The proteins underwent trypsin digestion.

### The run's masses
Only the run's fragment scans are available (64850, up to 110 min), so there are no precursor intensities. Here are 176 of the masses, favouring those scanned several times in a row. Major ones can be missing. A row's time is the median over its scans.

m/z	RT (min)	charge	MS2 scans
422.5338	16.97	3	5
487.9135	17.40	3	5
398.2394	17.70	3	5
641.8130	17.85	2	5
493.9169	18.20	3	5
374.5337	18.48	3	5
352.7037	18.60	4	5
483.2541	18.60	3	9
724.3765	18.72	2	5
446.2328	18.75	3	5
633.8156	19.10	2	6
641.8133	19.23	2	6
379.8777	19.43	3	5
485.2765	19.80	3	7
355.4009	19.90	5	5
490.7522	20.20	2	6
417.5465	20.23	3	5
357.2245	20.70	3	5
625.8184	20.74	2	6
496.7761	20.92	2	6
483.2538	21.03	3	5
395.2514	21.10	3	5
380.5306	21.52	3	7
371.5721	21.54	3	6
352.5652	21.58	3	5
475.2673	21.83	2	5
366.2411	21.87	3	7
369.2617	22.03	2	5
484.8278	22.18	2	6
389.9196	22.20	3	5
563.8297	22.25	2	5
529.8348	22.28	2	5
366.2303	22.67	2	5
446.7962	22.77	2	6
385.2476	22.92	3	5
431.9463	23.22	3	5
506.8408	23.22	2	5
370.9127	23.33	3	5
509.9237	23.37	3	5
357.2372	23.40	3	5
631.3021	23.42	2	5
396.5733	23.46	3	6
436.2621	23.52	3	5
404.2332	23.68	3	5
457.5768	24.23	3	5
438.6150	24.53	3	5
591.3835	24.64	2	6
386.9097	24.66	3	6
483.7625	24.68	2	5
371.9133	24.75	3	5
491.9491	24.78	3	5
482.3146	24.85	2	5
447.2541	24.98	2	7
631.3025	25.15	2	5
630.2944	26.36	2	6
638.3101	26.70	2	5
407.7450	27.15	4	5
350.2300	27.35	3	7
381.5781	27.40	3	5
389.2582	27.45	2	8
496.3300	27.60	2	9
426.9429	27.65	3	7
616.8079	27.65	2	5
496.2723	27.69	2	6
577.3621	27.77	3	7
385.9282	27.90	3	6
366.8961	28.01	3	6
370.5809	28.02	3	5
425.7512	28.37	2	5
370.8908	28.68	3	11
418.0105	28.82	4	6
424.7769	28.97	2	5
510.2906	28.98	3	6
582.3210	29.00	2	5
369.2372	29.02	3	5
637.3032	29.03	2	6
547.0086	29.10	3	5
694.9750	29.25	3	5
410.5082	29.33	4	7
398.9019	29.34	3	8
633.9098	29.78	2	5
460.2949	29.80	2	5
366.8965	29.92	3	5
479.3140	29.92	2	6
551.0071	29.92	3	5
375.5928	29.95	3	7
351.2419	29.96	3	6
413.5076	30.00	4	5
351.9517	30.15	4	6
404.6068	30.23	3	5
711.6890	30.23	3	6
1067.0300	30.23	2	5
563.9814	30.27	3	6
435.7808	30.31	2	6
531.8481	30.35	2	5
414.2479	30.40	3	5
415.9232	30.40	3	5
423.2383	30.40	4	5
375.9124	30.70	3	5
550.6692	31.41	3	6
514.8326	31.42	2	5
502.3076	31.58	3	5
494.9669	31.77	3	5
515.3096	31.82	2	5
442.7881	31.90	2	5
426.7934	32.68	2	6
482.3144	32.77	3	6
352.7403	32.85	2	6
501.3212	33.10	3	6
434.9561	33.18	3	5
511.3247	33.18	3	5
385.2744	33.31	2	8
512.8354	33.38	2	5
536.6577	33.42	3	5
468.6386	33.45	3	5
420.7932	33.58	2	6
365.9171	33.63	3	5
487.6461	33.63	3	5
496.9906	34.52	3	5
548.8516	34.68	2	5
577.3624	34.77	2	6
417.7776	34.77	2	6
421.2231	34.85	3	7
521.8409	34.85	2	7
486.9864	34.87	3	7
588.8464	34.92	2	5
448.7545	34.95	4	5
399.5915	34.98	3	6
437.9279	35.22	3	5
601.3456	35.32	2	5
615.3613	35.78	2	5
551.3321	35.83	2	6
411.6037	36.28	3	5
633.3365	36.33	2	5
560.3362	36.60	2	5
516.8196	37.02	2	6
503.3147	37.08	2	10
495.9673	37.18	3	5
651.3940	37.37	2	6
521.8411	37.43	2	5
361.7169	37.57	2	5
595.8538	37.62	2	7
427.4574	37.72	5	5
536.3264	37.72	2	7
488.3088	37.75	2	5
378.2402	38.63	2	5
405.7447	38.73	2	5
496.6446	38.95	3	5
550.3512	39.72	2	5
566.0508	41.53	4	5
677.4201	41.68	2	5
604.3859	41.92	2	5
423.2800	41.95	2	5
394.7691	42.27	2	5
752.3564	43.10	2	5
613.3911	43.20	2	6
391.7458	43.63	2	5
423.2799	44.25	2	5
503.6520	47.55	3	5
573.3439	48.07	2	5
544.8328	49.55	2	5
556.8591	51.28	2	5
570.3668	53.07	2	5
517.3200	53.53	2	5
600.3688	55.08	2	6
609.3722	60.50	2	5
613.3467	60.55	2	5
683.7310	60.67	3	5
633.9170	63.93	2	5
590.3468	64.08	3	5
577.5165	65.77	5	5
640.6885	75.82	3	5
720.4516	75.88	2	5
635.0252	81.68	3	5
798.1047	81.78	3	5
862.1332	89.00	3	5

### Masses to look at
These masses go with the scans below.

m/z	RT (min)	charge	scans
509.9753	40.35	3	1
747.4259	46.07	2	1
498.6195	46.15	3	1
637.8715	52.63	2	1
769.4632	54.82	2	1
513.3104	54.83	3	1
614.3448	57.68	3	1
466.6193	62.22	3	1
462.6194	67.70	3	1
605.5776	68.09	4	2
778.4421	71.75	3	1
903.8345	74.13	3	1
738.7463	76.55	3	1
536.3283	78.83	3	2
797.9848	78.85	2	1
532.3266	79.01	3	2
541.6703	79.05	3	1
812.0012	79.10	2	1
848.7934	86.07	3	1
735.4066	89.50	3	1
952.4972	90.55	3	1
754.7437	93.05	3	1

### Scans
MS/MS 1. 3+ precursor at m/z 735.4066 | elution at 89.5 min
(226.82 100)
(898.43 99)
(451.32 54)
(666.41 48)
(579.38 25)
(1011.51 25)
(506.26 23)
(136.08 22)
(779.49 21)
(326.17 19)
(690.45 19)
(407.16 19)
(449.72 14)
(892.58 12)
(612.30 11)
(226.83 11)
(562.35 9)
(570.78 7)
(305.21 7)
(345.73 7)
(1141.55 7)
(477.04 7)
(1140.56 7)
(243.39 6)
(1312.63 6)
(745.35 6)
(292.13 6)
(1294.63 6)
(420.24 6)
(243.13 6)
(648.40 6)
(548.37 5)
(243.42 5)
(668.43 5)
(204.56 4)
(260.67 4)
Peptide: (+304.21)-DWEYIETAILSQK(+304.21)
Conf.: 99%
Also possible: n/a
Fragment ions:
mz,ion
136.08,Y immonium
243.13,int(IE)
305.21,tag ion
420.24,b1
451.32,y1
562.35,y2-NH3
579.38,y2
648.40,y3-H2O
666.41,y3
779.49,y4
892.58,y5
898.43,b4
1011.51,b5
1140.56,b6
1294.63,b8-H2O
1312.63,b8

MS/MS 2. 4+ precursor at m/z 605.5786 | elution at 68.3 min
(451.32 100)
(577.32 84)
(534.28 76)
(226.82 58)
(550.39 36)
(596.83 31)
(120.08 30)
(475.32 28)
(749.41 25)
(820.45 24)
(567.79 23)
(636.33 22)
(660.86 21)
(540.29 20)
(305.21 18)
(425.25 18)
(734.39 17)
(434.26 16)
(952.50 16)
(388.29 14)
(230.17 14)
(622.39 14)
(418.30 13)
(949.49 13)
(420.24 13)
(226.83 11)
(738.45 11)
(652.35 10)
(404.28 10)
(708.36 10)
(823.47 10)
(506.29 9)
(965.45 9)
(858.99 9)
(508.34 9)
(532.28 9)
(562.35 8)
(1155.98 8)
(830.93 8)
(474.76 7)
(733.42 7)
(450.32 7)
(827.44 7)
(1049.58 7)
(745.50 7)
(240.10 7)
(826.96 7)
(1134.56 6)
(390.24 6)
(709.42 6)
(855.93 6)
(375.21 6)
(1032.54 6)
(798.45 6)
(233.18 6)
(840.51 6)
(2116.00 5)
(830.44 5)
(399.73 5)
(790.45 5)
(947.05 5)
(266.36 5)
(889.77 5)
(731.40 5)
Peptide: (+304.21)-VAFSGGEFQLNADRDGK(+304.21)
Conf.: 99%
Also possible: n/a
Fragment ions:
mz,ion
120.08,F immonium
305.21,tag ion
390.24,y4 2+
404.28,b1
451.32,y1
475.32,b2
508.34,y2
540.29,y7 2+
596.83,y8 2+
622.39,b3
652.35,y9-NH3 2+
660.86,y9 2+
709.42,b4
734.39,y10 2+
823.47,b6
855.93,y13 2+
952.50,b7

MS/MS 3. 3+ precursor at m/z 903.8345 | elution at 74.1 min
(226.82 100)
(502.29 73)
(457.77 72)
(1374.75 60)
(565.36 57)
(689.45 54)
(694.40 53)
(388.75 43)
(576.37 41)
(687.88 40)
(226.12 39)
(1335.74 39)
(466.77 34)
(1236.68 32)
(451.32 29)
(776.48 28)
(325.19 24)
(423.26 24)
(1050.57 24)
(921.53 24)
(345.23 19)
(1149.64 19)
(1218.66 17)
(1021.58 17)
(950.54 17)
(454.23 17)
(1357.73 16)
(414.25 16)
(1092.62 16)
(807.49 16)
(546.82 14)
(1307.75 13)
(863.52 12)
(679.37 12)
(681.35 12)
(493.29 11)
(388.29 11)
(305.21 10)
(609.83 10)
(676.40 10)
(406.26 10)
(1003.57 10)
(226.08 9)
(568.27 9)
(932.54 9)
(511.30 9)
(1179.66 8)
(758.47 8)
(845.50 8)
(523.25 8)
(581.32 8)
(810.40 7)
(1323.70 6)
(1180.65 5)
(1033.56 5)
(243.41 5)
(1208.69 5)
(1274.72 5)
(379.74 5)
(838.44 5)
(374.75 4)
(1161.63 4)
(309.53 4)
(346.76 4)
Peptide: (+304.21)-TGLLSSSAASGVPQVENLENK(+304.21)
Conf.: 99%
Also possible: n/a
Fragment ions:
mz,ion
226.12,int(PQ)
305.21,tag ion
325.19,int(VPQ)
406.26,b1
451.32,y1
454.23,int(PQVE)
565.36,y2
568.27,int(PQVEN)
576.37,b3
676.40,y3-H2O
679.37,y9-NH3 2+
681.35,int(PQVENL)
687.88,y9 2+
689.45,b4
694.40,y3
758.47,b5-H2O
776.48,b5
807.49,y4
845.50,b6-H2O
863.52,b6
921.53,y5
932.54,b7-H2O
950.54,b7
1003.57,b8-H2O
1021.58,b8
1050.57,y6
1092.62,b9
1149.64,y7
1161.63,b10-H2O
1179.66,b10
1218.66,b11-H2O
1236.68,b11
1307.75,a12
1335.74,b12
1357.73,y9-NH3
1374.75,y9

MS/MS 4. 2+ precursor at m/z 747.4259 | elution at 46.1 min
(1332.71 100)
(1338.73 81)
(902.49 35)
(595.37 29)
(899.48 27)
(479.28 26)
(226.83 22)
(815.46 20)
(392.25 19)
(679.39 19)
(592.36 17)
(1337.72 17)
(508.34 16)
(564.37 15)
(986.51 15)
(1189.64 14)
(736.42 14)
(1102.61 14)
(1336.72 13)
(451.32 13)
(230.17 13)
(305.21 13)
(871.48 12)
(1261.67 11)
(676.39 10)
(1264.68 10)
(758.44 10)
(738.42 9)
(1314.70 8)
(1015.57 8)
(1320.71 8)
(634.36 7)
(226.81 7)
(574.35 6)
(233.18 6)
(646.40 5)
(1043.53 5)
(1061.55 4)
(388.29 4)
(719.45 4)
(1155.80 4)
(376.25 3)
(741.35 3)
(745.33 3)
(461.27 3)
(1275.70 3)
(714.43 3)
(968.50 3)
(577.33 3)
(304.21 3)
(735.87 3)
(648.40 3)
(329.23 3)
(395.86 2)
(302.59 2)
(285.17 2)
Peptide: (+304.21)-SSISGYSGK(+304.21)
Conf.: 99%
Also possible: n/a
Fragment ions:
mz,ion
305.21,tag ion
392.25,b1
451.32,y1
461.27,b2-H2O
479.28,b2
508.34,y2
564.37,a3
574.35,b3-H2O
592.36,b3
595.37,y3
679.39,b4
736.42,b5
738.42,precursor-H2O 2+
758.44,y4
815.46,y5
871.48,a6
899.48,b6
902.49,y6
968.50,b7-H2O
986.51,b7
1015.57,y7
1043.53,b8
1102.61,y8

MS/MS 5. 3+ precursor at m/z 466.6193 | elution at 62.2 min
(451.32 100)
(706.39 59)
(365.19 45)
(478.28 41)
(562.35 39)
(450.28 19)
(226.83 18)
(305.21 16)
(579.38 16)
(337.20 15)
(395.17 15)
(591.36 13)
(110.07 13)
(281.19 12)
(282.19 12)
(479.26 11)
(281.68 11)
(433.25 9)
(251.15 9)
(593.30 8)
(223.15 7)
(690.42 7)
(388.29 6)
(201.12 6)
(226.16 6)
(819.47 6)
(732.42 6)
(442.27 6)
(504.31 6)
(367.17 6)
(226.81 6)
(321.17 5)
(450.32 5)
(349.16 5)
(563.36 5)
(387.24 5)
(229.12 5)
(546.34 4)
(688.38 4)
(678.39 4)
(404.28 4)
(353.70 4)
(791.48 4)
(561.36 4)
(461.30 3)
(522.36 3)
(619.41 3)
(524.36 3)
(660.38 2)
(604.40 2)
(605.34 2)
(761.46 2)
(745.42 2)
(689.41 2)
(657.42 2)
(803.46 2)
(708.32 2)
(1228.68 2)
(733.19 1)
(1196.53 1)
Peptide: GGIHIIDLQK(+304.21)
Conf.: 99%
Also possible: n/a
Fragment ions:
mz,ion
110.07,H immonium
201.12,int(ID-CO)
223.15,int(IH-CO)
226.16,y1 2+
229.12,int(ID)
251.15,int(IH)
281.68,y2-NH3 2+
305.21,tag ion
337.20,a4
353.70,b7 2+
365.19,b4
450.28,a5
451.32,y1
478.28,b5
479.26,int(HIID)
561.36,y2-H2O
562.35,y2-NH3
563.36,a6
579.38,y2
591.36,b6
678.39,a7
688.38,b7-H2O
706.39,b7
791.48,a8
819.47,b8

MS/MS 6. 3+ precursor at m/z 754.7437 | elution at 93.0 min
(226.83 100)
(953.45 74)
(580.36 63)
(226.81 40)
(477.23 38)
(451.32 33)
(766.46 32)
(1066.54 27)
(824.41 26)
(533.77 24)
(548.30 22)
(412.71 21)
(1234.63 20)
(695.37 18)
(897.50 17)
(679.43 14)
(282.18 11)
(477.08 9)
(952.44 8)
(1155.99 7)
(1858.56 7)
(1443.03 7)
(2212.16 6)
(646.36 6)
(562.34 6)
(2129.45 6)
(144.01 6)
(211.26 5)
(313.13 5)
Peptide: (+304.21)-NEFEELVSLMSVEK(+304.21)
Conf.: 99%
Also possible: n/a
Fragment ions:
mz,ion
451.32,y1
548.30,b2
562.34,y2-H2O
580.36,y2
679.43,y3
695.37,b3
766.46,y4
824.41,b4
897.50,y5
953.45,b5
1066.54,b6
1234.63,b8-H2O

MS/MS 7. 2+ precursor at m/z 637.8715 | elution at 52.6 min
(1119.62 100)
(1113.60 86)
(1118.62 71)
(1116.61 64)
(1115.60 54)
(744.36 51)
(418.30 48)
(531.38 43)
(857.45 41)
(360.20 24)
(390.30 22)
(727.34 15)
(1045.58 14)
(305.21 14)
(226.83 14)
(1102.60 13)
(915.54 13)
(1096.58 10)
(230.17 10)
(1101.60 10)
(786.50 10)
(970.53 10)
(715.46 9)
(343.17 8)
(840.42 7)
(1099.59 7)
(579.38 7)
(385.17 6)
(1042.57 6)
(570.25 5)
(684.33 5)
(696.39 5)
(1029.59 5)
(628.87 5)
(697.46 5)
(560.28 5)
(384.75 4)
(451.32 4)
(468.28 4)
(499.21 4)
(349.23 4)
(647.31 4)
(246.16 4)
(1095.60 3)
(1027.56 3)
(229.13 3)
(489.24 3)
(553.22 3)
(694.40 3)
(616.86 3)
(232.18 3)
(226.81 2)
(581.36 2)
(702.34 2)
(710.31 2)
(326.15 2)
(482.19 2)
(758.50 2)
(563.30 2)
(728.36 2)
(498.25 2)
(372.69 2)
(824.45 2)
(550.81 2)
Peptide: (+304.21)-ILPSAENAR
Conf.: 99%
Also possible: n/a
Fragment ions:
mz,ion
229.13,y2-NH3
246.16,y2
305.21,tag ion
343.17,y3-NH3
360.20,y3
372.69,y7 2+
385.17,int(PSAE)
390.30,a1
418.30,b1
489.24,y4
499.21,int(PSAEN)
531.38,b2
560.28,y5
570.25,int(PSAENA)
628.87,precursor-H2O 2+
647.31,y6
697.46,b4-H2O
715.46,b4
727.34,y7-NH3
744.36,y7
758.50,a5
786.50,b5
840.42,y8-NH3
857.45,y8
915.54,b6
1029.59,b7

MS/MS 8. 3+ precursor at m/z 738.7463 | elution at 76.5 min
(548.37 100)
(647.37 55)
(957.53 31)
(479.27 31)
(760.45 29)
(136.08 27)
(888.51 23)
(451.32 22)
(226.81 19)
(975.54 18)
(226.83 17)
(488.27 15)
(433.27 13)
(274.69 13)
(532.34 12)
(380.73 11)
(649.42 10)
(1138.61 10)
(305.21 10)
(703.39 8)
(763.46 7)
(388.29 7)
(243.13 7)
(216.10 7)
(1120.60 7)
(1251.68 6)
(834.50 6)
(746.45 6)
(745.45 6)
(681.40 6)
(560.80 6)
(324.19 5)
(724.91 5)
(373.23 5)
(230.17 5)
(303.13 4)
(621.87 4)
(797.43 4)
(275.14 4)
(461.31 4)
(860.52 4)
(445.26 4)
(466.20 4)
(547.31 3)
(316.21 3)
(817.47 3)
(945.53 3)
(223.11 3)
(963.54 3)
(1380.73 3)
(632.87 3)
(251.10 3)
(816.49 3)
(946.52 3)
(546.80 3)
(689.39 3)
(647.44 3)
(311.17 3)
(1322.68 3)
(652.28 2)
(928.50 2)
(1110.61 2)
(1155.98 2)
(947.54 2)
Peptide: (+304.21)-QVDLQSYLEANTPK(+304.21)
Conf.: 99%
Also possible: n/a
Fragment ions:
mz,ion
136.08,Y immonium
216.10,int(QS)
223.11,int(SY-CO)
243.13,int(LE)
251.10,int(SY)
274.69,y2 2+
305.21,tag ion
316.21,y3-H2O 2+
373.23,y4-H2O 2+
433.27,b1
451.32,y1
532.34,b2
548.37,y2
647.37,b3
649.42,y3
745.45,y4-H2O
760.45,b4
763.46,y4
816.49,y5-H2O
817.47,y5-NH3
834.50,y5
860.52,a5
888.51,b5
945.53,y6-H2O
946.52,y6-NH3
957.53,b6-H2O
963.54,y6
975.54,b6
1110.61,a7
1120.60,b7-H2O
1138.61,b7
1251.68,b8
1380.73,b9

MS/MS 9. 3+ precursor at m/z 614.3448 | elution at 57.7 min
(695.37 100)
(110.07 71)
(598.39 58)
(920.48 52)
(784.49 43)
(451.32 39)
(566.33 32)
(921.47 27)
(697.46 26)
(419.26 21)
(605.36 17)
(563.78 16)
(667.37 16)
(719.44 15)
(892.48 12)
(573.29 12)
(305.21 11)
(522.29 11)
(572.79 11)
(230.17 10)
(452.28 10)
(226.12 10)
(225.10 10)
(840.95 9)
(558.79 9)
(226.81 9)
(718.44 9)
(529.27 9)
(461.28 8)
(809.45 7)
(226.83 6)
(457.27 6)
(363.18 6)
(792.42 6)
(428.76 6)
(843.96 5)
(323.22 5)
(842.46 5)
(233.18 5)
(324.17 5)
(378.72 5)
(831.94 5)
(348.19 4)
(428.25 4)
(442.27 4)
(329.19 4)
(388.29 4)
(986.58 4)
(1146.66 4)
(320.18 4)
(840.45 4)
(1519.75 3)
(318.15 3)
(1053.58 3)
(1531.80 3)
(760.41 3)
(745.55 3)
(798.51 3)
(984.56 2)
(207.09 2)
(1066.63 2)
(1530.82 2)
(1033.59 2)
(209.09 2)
Peptide: (+304.21)-NFEPQHSVFK(+304.21)
Conf.: 99%
Also possible: n/a
Fragment ions:
mz,ion
110.07,H immonium
207.09,int(HS-H2O)
225.10,int(HS)
226.12,int(PQ)
305.21,tag ion
324.17,int(HSV)
363.18,int(PQH)
419.26,b1
451.32,y1
452.28,y5-H2O 2+
461.28,y5 2+
529.27,b6 2+
563.78,b7-H2O 2+
566.33,b2
572.79,b7 2+
573.29,b7 2+ iso1
598.39,y2
667.37,a3
695.37,b3
697.46,y3
784.49,y4
792.42,b4
892.48,a5
920.48,b5
1146.66,y7

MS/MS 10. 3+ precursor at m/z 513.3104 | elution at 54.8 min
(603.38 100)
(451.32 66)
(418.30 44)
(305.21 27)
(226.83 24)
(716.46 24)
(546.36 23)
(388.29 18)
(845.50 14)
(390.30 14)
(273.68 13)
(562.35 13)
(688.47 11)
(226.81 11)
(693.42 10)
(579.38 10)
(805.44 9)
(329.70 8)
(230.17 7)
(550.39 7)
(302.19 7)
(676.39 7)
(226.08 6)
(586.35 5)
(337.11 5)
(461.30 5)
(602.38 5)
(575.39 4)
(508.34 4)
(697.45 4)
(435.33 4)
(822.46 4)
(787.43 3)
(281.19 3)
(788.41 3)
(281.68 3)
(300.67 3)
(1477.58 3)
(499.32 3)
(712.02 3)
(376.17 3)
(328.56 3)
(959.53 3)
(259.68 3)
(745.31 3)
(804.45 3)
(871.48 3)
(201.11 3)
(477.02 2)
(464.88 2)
Peptide: (+304.21)-IQGLENQK(+304.21)
Conf.: 99%
Also possible: n/a
Fragment ions:
mz,ion
281.68,y2-NH3 2+
305.21,tag ion
390.30,a1
418.30,b1
451.32,y1
546.36,b2
562.35,y2-NH3
575.39,a3
579.38,y2
586.35,b3-NH3
603.38,b3
676.39,y3-NH3
688.47,a4
693.42,y3
716.46,b4
804.45,y4-H2O
805.44,y4-NH3
822.46,y4
845.50,b5

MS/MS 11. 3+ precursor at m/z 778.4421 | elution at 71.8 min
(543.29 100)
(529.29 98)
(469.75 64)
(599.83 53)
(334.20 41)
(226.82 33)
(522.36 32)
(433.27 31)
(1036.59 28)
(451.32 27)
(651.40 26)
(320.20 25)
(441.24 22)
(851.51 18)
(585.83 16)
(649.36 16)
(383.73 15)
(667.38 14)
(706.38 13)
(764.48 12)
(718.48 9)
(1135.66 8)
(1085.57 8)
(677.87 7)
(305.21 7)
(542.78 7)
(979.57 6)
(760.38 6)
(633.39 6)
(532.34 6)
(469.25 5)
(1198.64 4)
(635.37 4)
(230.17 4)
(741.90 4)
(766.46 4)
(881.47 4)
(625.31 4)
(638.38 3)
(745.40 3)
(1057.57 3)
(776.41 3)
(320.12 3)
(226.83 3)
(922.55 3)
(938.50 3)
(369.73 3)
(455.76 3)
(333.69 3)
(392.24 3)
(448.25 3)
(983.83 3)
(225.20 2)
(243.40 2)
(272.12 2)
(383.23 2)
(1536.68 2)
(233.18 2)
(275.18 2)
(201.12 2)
Peptide: (+304.21)-QPHVN(+0.98)GFLVGGASLEAK(+304.21)
Conf.: 99%
Also possible: n/a
Fragment ions:
mz,ion
201.12,int(SL)
272.12,int(VN(+0.98)G)
305.21,tag ion
320.12,int(N(+0.98)GF)
334.20,b3 2+
383.73,b4 2+
433.27,b1
441.24,b5 2+
451.32,y1
469.75,b6 2+
522.36,y2
543.29,b7 2+
599.83,b8 2+
633.39,y3-H2O
649.36,b9 2+
651.40,y3
667.38,b3
677.87,b10 2+
706.38,b11 2+
741.90,b12 2+
764.48,y4
766.46,b4
776.41,b13-H2O 2+
851.51,y5
881.47,b5
922.55,y6
938.50,b6
979.57,y7
1036.59,y8
1057.57,a7
1085.57,b7
1135.66,y9
1198.64,b8

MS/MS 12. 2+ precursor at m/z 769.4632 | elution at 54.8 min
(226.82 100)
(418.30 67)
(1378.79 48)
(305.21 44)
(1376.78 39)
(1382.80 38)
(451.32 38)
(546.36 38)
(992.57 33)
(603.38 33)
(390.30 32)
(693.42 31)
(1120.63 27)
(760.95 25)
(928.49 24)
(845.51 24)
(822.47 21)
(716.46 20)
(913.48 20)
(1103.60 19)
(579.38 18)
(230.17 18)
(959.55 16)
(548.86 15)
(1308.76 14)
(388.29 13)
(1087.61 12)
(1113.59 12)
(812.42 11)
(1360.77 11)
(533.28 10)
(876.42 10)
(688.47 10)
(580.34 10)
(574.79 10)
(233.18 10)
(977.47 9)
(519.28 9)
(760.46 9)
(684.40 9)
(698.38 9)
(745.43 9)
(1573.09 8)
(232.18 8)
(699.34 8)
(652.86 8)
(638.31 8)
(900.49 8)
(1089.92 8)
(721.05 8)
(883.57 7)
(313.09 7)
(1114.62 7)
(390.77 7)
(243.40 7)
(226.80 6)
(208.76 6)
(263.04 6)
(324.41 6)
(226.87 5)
The same neutral mass as scan 10, at another charge and at about the same time. Recurring here: scan 10's b2, b3, b4, b5, y1, y2, y3 and y4.
Peptide: (+304.21)-IQGLENQK(+304.21)
Conf.: 99%
Also possible: n/a
Fragment ions:
mz,ion
305.21,tag ion
390.30,a1
418.30,b1
451.32,y1
546.36,b2
579.38,y2
603.38,b3
688.47,a4
693.42,y3
716.46,b4
760.46,precursor-H2O 2+
760.95,precursor-NH3 2+
822.47,y4
845.51,b5
959.55,b6
992.57,y6
1087.61,b7
1103.60,y7-NH3
1120.63,y7

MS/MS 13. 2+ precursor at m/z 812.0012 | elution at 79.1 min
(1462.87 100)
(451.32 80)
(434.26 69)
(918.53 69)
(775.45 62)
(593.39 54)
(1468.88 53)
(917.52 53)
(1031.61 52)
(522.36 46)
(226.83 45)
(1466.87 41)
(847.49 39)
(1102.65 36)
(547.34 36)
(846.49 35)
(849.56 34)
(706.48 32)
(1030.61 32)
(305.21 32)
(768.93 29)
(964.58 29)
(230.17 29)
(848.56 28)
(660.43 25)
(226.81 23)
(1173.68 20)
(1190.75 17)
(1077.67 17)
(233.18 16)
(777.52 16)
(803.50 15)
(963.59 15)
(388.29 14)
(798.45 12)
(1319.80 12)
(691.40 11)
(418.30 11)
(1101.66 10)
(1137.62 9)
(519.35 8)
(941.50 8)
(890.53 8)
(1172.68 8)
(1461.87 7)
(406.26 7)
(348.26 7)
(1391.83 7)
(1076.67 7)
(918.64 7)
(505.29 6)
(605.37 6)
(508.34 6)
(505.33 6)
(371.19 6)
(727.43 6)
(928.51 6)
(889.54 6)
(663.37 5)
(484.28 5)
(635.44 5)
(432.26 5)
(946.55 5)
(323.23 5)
Peptide: (+304.21)-ELLDAAIAAK(+304.21)
Conf.: 99%
Also possible: n/a
Fragment ions:
mz,ion
305.21,tag ion
371.19,int(LDAA)
406.26,a1
434.26,b1
451.32,y1
505.33,y2-NH3
519.35,a2
522.36,y2
547.34,b2
593.39,y3
660.43,b3
706.48,y4
775.45,b4
777.52,y5
846.49,b5
848.56,y6
889.54,a6
917.52,b6
946.55,y7-NH3
963.59,y7
1030.61,b7
1076.67,y8
1101.66,b8
1172.68,b9

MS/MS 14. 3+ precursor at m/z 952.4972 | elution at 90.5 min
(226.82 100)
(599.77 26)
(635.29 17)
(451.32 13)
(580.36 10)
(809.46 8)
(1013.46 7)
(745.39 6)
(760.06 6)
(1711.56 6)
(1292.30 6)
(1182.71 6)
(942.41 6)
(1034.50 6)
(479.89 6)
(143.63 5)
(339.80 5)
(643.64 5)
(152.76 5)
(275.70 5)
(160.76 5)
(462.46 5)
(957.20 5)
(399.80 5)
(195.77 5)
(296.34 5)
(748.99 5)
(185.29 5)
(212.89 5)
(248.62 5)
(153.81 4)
Peptide: (+304.21)-MEFDDAQGALGAYLFLQTEK(+304.21)
Conf.: 90%
Also possible: n/a
Fragment ions:
mz,ion
451.32,y1
580.36,y2
809.46,y4
942.41,b5
1013.46,b6
1182.71,y7

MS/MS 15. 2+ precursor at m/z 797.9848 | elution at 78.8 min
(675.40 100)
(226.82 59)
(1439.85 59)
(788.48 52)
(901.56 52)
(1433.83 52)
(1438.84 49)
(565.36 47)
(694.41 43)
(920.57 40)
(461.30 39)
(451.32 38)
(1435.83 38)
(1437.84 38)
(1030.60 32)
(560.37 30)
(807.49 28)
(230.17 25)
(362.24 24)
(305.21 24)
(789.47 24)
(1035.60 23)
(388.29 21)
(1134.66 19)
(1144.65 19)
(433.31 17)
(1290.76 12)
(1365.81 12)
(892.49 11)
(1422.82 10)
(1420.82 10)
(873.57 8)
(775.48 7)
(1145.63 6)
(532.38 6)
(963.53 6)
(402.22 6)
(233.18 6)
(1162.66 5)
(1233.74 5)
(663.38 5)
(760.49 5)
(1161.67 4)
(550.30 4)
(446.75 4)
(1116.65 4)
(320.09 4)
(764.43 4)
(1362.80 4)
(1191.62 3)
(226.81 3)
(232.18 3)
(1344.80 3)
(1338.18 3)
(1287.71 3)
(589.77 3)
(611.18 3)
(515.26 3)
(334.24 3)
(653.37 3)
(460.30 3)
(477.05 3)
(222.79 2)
Peptide: (+304.21)-GVVDLLENK(+304.21)
Conf.: 99%
Also possible: n/a
Fragment ions:
mz,ion
305.21,tag ion
334.24,a1
362.24,b1
433.31,a2
451.32,y1
461.30,b2
532.38,a3
560.37,b3
565.36,y2
675.40,b4
694.41,y3
760.49,a5
788.48,b5
789.47,precursor-NH3 2+
807.49,y4
873.57,a6
901.56,b6
920.57,y5
1030.60,b7
1035.60,y6
1116.65,y7-H2O
1134.66,y7
1144.65,b8
1233.74,y8

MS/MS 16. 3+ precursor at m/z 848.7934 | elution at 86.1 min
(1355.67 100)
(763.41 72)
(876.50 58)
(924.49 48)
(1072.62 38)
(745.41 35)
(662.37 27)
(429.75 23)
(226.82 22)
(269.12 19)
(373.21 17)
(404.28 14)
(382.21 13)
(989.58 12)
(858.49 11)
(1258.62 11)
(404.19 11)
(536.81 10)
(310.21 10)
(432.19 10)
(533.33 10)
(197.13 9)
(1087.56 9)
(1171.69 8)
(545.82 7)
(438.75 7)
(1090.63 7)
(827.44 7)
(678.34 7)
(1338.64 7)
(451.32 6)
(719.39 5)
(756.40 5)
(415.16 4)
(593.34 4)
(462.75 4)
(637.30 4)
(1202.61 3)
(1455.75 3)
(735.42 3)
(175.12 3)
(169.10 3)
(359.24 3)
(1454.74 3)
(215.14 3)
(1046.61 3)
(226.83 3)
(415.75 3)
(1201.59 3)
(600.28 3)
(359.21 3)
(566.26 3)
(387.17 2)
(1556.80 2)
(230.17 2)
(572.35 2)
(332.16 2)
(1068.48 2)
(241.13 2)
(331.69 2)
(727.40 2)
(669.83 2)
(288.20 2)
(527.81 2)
Peptide: (+304.21)-VEETLLTVPGNYPAYYAAIR
Conf.: 99%
Also possible: n/a
Fragment ions:
mz,ion
169.10,int(PA)
175.12,y1
197.13,int(VP)
215.14,int(TL)
269.12,int(PGN)
288.20,y2
332.16,int(YPA)
359.24,y3
404.28,b1
432.19,int(PGNY)
462.75,y8 2+
533.33,b2
566.26,int(PAYYA)
593.34,y5
600.28,int(PGNYPA)
637.30,int(PAYYAA)
662.37,b3
669.83,y12-NH3 2+
678.34,y12 2+
735.42,a4
745.41,b4-H2O
756.40,y6
763.41,b4
827.44,y7
858.49,b5-H2O
876.50,b5
924.49,y8
989.58,b6
1072.62,b7-H2O
1087.56,y9
1090.63,b7
1171.69,b8-H2O
1201.59,y10
1202.61,y10 iso1
1258.62,y11
1338.64,y12-NH3
1355.67,y12
1454.74,y13
1455.75,y13 iso1

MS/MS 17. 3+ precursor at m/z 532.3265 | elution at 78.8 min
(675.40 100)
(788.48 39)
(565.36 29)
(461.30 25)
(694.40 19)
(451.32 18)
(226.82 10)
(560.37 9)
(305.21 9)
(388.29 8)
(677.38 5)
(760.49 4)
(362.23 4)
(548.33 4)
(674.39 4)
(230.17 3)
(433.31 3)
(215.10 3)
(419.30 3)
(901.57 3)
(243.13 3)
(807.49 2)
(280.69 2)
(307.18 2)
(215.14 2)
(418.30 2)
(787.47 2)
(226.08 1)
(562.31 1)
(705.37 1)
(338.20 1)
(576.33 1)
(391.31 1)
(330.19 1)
The same neutral mass as scan 15, at another charge and at about the same time. The peaks in common include scan 15's b3, b4, b5, b6, y1, y2, y3 and y4.
Peptide: (+304.21)-GVVDLLENK(+304.21)
Conf.: 99%
Also possible: n/a
Fragment ions:
mz,ion
215.10,int(VD)
215.14,int(LE-CO)
243.13,int(LE)
305.21,tag ion
362.23,b1
433.31,a2
451.32,y1
461.30,b2
548.33,y2-NH3
560.37,b3
565.36,y2
675.40,b4
677.38,y3-NH3
694.40,y3
760.49,a5
788.48,b5
807.49,y4
901.57,b6

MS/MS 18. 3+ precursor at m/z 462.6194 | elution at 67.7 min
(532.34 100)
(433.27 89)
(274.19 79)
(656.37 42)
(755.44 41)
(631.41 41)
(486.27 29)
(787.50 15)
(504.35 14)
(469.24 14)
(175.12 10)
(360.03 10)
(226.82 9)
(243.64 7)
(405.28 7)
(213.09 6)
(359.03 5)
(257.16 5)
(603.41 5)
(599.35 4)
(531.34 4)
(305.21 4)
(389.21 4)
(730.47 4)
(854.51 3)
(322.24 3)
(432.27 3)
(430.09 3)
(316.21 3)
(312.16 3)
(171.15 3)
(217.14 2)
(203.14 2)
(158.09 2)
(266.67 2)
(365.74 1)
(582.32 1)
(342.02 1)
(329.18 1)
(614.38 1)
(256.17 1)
Peptide: (+304.21)-QVVVGLPDVR
Conf.: 99%
Also possible: n/a
Fragment ions:
mz,ion
158.09,y1-NH3
175.12,y1
213.09,int(PD)
243.64,y4 2+
256.17,int(VVG)
257.16,y2-NH3
274.19,y2
305.21,tag ion
312.16,int(PDV)
389.21,y3
405.28,a1
433.27,b1
469.24,y4-NH3
486.27,y4
504.35,a2
532.34,b2
582.32,y5-NH3
599.35,y5
603.41,a3
614.38,b3-NH3
631.41,b3
656.37,y6
730.47,b4
755.44,y7
787.50,b5
854.51,y8

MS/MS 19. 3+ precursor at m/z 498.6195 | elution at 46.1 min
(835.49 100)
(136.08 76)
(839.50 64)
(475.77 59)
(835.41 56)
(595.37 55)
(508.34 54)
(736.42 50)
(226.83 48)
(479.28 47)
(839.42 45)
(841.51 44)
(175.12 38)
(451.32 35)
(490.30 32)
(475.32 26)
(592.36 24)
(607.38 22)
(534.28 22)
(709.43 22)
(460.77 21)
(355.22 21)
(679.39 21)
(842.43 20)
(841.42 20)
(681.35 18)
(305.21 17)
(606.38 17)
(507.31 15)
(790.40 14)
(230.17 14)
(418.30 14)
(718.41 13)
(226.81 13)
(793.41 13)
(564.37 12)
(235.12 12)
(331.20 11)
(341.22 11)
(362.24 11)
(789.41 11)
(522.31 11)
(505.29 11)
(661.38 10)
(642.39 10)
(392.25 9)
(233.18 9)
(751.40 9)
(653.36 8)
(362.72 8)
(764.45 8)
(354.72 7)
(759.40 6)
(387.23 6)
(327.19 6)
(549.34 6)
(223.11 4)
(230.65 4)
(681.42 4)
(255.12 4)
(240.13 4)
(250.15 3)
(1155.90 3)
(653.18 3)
Same neutral mass as scan 4, in a different charge state and at about the same time. Recurring here: that scan's b1, b2, b3, b4, b5, y1, y2 and y3.
Peptide: (+304.21)-SSISGYSGK(+304.21)
Conf.: 99%
Also possible: n/a
Fragment ions:
mz,ion
136.08,Y immonium
305.21,tag ion
392.25,b1
451.32,y1
479.28,b2
508.34,y2
564.37,a3
592.36,b3
595.37,y3
661.38,b4-H2O
679.39,b4
718.41,b5-H2O
736.42,b5

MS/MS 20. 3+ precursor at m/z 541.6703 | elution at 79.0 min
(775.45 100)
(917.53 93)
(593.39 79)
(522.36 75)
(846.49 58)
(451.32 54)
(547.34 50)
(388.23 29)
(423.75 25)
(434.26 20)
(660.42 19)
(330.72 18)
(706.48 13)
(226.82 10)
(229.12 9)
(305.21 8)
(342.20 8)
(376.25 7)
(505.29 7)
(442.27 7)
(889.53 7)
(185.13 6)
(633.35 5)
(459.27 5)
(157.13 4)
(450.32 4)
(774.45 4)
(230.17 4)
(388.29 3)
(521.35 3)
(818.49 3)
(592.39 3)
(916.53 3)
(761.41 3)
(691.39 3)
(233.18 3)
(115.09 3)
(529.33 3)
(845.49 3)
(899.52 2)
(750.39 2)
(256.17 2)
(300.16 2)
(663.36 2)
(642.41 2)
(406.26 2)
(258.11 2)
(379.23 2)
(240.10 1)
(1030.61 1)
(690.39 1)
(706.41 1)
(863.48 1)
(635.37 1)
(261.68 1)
Same neutral mass as scan 13, at another charge and at about the same time. Shared peaks include scan 13's b4, b5, b6, b7, y1, y2, y3 and y4.
Peptide: (+304.21)-ELLDAAIAAK(+304.21)
Conf.: 99%
Also possible: n/a
Fragment ions:
mz,ion
157.13,int(AI-CO)
185.13,int(AI)
229.12,int(LD)
256.17,int(AAI)
258.11,int(DAA)
261.68,y2 2+
300.16,int(LDA)
305.21,tag ion
342.20,int(LLD)
406.26,a1
434.26,b1
451.32,y1
522.36,y2
529.33,b2-H2O
547.34,b2
593.39,y3
642.41,b3-H2O
660.42,b3
706.48,y4
775.45,b4
818.49,a5
846.49,b5
889.53,a6
899.52,b6-H2O
917.53,b6
1030.61,b7

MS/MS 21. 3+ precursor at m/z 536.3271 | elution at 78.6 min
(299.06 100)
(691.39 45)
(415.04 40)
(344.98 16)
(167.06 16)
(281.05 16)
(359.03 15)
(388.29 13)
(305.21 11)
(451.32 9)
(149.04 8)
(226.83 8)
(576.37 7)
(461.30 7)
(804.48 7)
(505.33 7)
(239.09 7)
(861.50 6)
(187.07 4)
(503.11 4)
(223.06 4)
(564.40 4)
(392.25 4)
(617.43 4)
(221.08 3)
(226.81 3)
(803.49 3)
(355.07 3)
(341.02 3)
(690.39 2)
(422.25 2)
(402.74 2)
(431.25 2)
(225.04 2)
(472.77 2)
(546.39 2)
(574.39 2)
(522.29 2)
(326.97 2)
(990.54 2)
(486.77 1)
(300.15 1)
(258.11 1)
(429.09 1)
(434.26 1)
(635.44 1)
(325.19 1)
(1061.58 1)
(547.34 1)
Peptide: unknown

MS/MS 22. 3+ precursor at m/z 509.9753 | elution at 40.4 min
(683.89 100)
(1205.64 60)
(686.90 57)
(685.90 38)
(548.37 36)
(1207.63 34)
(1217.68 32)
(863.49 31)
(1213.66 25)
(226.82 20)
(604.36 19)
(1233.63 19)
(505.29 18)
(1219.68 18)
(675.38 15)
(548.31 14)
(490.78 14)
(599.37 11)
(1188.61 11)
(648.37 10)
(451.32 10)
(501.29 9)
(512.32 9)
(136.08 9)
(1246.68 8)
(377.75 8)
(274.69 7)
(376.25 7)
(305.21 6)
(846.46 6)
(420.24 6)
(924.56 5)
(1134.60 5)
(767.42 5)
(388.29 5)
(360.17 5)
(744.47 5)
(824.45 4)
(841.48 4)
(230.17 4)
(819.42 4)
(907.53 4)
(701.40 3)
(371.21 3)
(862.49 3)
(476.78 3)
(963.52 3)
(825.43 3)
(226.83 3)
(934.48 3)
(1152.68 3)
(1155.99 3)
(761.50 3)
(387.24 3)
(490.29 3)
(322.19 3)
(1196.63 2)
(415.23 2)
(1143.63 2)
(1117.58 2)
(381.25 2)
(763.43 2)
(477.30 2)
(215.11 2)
Peptide: (+304.21)-AEVYGRPK(+304.21)
Conf.: 99%
Also possible: n/a
Fragment ions:
mz,ion
136.08,Y immonium
274.69,y2 2+
305.21,tag ion
376.25,b1
381.25,y4 2+
451.32,y1
477.30,a2
490.78,b6 2+
505.29,b2
512.32,y6 2+
548.37,y2
604.36,b3
744.47,y4-NH3
761.50,y4
767.42,b4
824.45,b5
907.53,y5-NH3
924.56,y5
963.52,b6-NH3
1152.68,y7

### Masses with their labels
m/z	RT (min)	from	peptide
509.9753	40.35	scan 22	(+304.21)-AEVYGRPK(+304.21)
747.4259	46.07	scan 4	(+304.21)-SSISGYSGK(+304.21)
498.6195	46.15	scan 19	(+304.21)-SSISGYSGK(+304.21)
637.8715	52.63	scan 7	(+304.21)-ILPSAENAR
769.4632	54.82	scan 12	(+304.21)-IQGLENQK(+304.21)
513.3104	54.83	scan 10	(+304.21)-IQGLENQK(+304.21)
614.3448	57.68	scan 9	(+304.21)-NFEPQHSVFK(+304.21)
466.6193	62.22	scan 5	GGIHIIDLQK(+304.21)
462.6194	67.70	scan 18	(+304.21)-QVVVGLPDVR
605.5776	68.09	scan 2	(+304.21)-VAFSGGEFQLNADRDGK(+304.21)
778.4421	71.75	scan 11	(+304.21)-QPHVN(+0.98)GFLVGGASLEAK(+304.21)
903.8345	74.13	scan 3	(+304.21)-TGLLSSSAASGVPQVENLENK(+304.21)
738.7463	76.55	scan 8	(+304.21)-QVDLQSYLEANTPK(+304.21)
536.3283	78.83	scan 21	unlabelled
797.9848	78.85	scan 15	(+304.21)-GVVDLLENK(+304.21)
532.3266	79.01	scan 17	(+304.21)-GVVDLLENK(+304.21)
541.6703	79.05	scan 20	(+304.21)-ELLDAAIAAK(+304.21)
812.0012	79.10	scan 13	(+304.21)-ELLDAAIAAK(+304.21)
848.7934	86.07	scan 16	(+304.21)-VEETLLTVPGNYPAYYAAIR
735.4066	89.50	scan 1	(+304.21)-DWEYIETAILSQK(+304.21)
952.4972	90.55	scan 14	(+304.21)-MEFDDAQGALGAYLFLQTEK(+304.21)
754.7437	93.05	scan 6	(+304.21)-NEFEELVSLMSVEK(+304.21)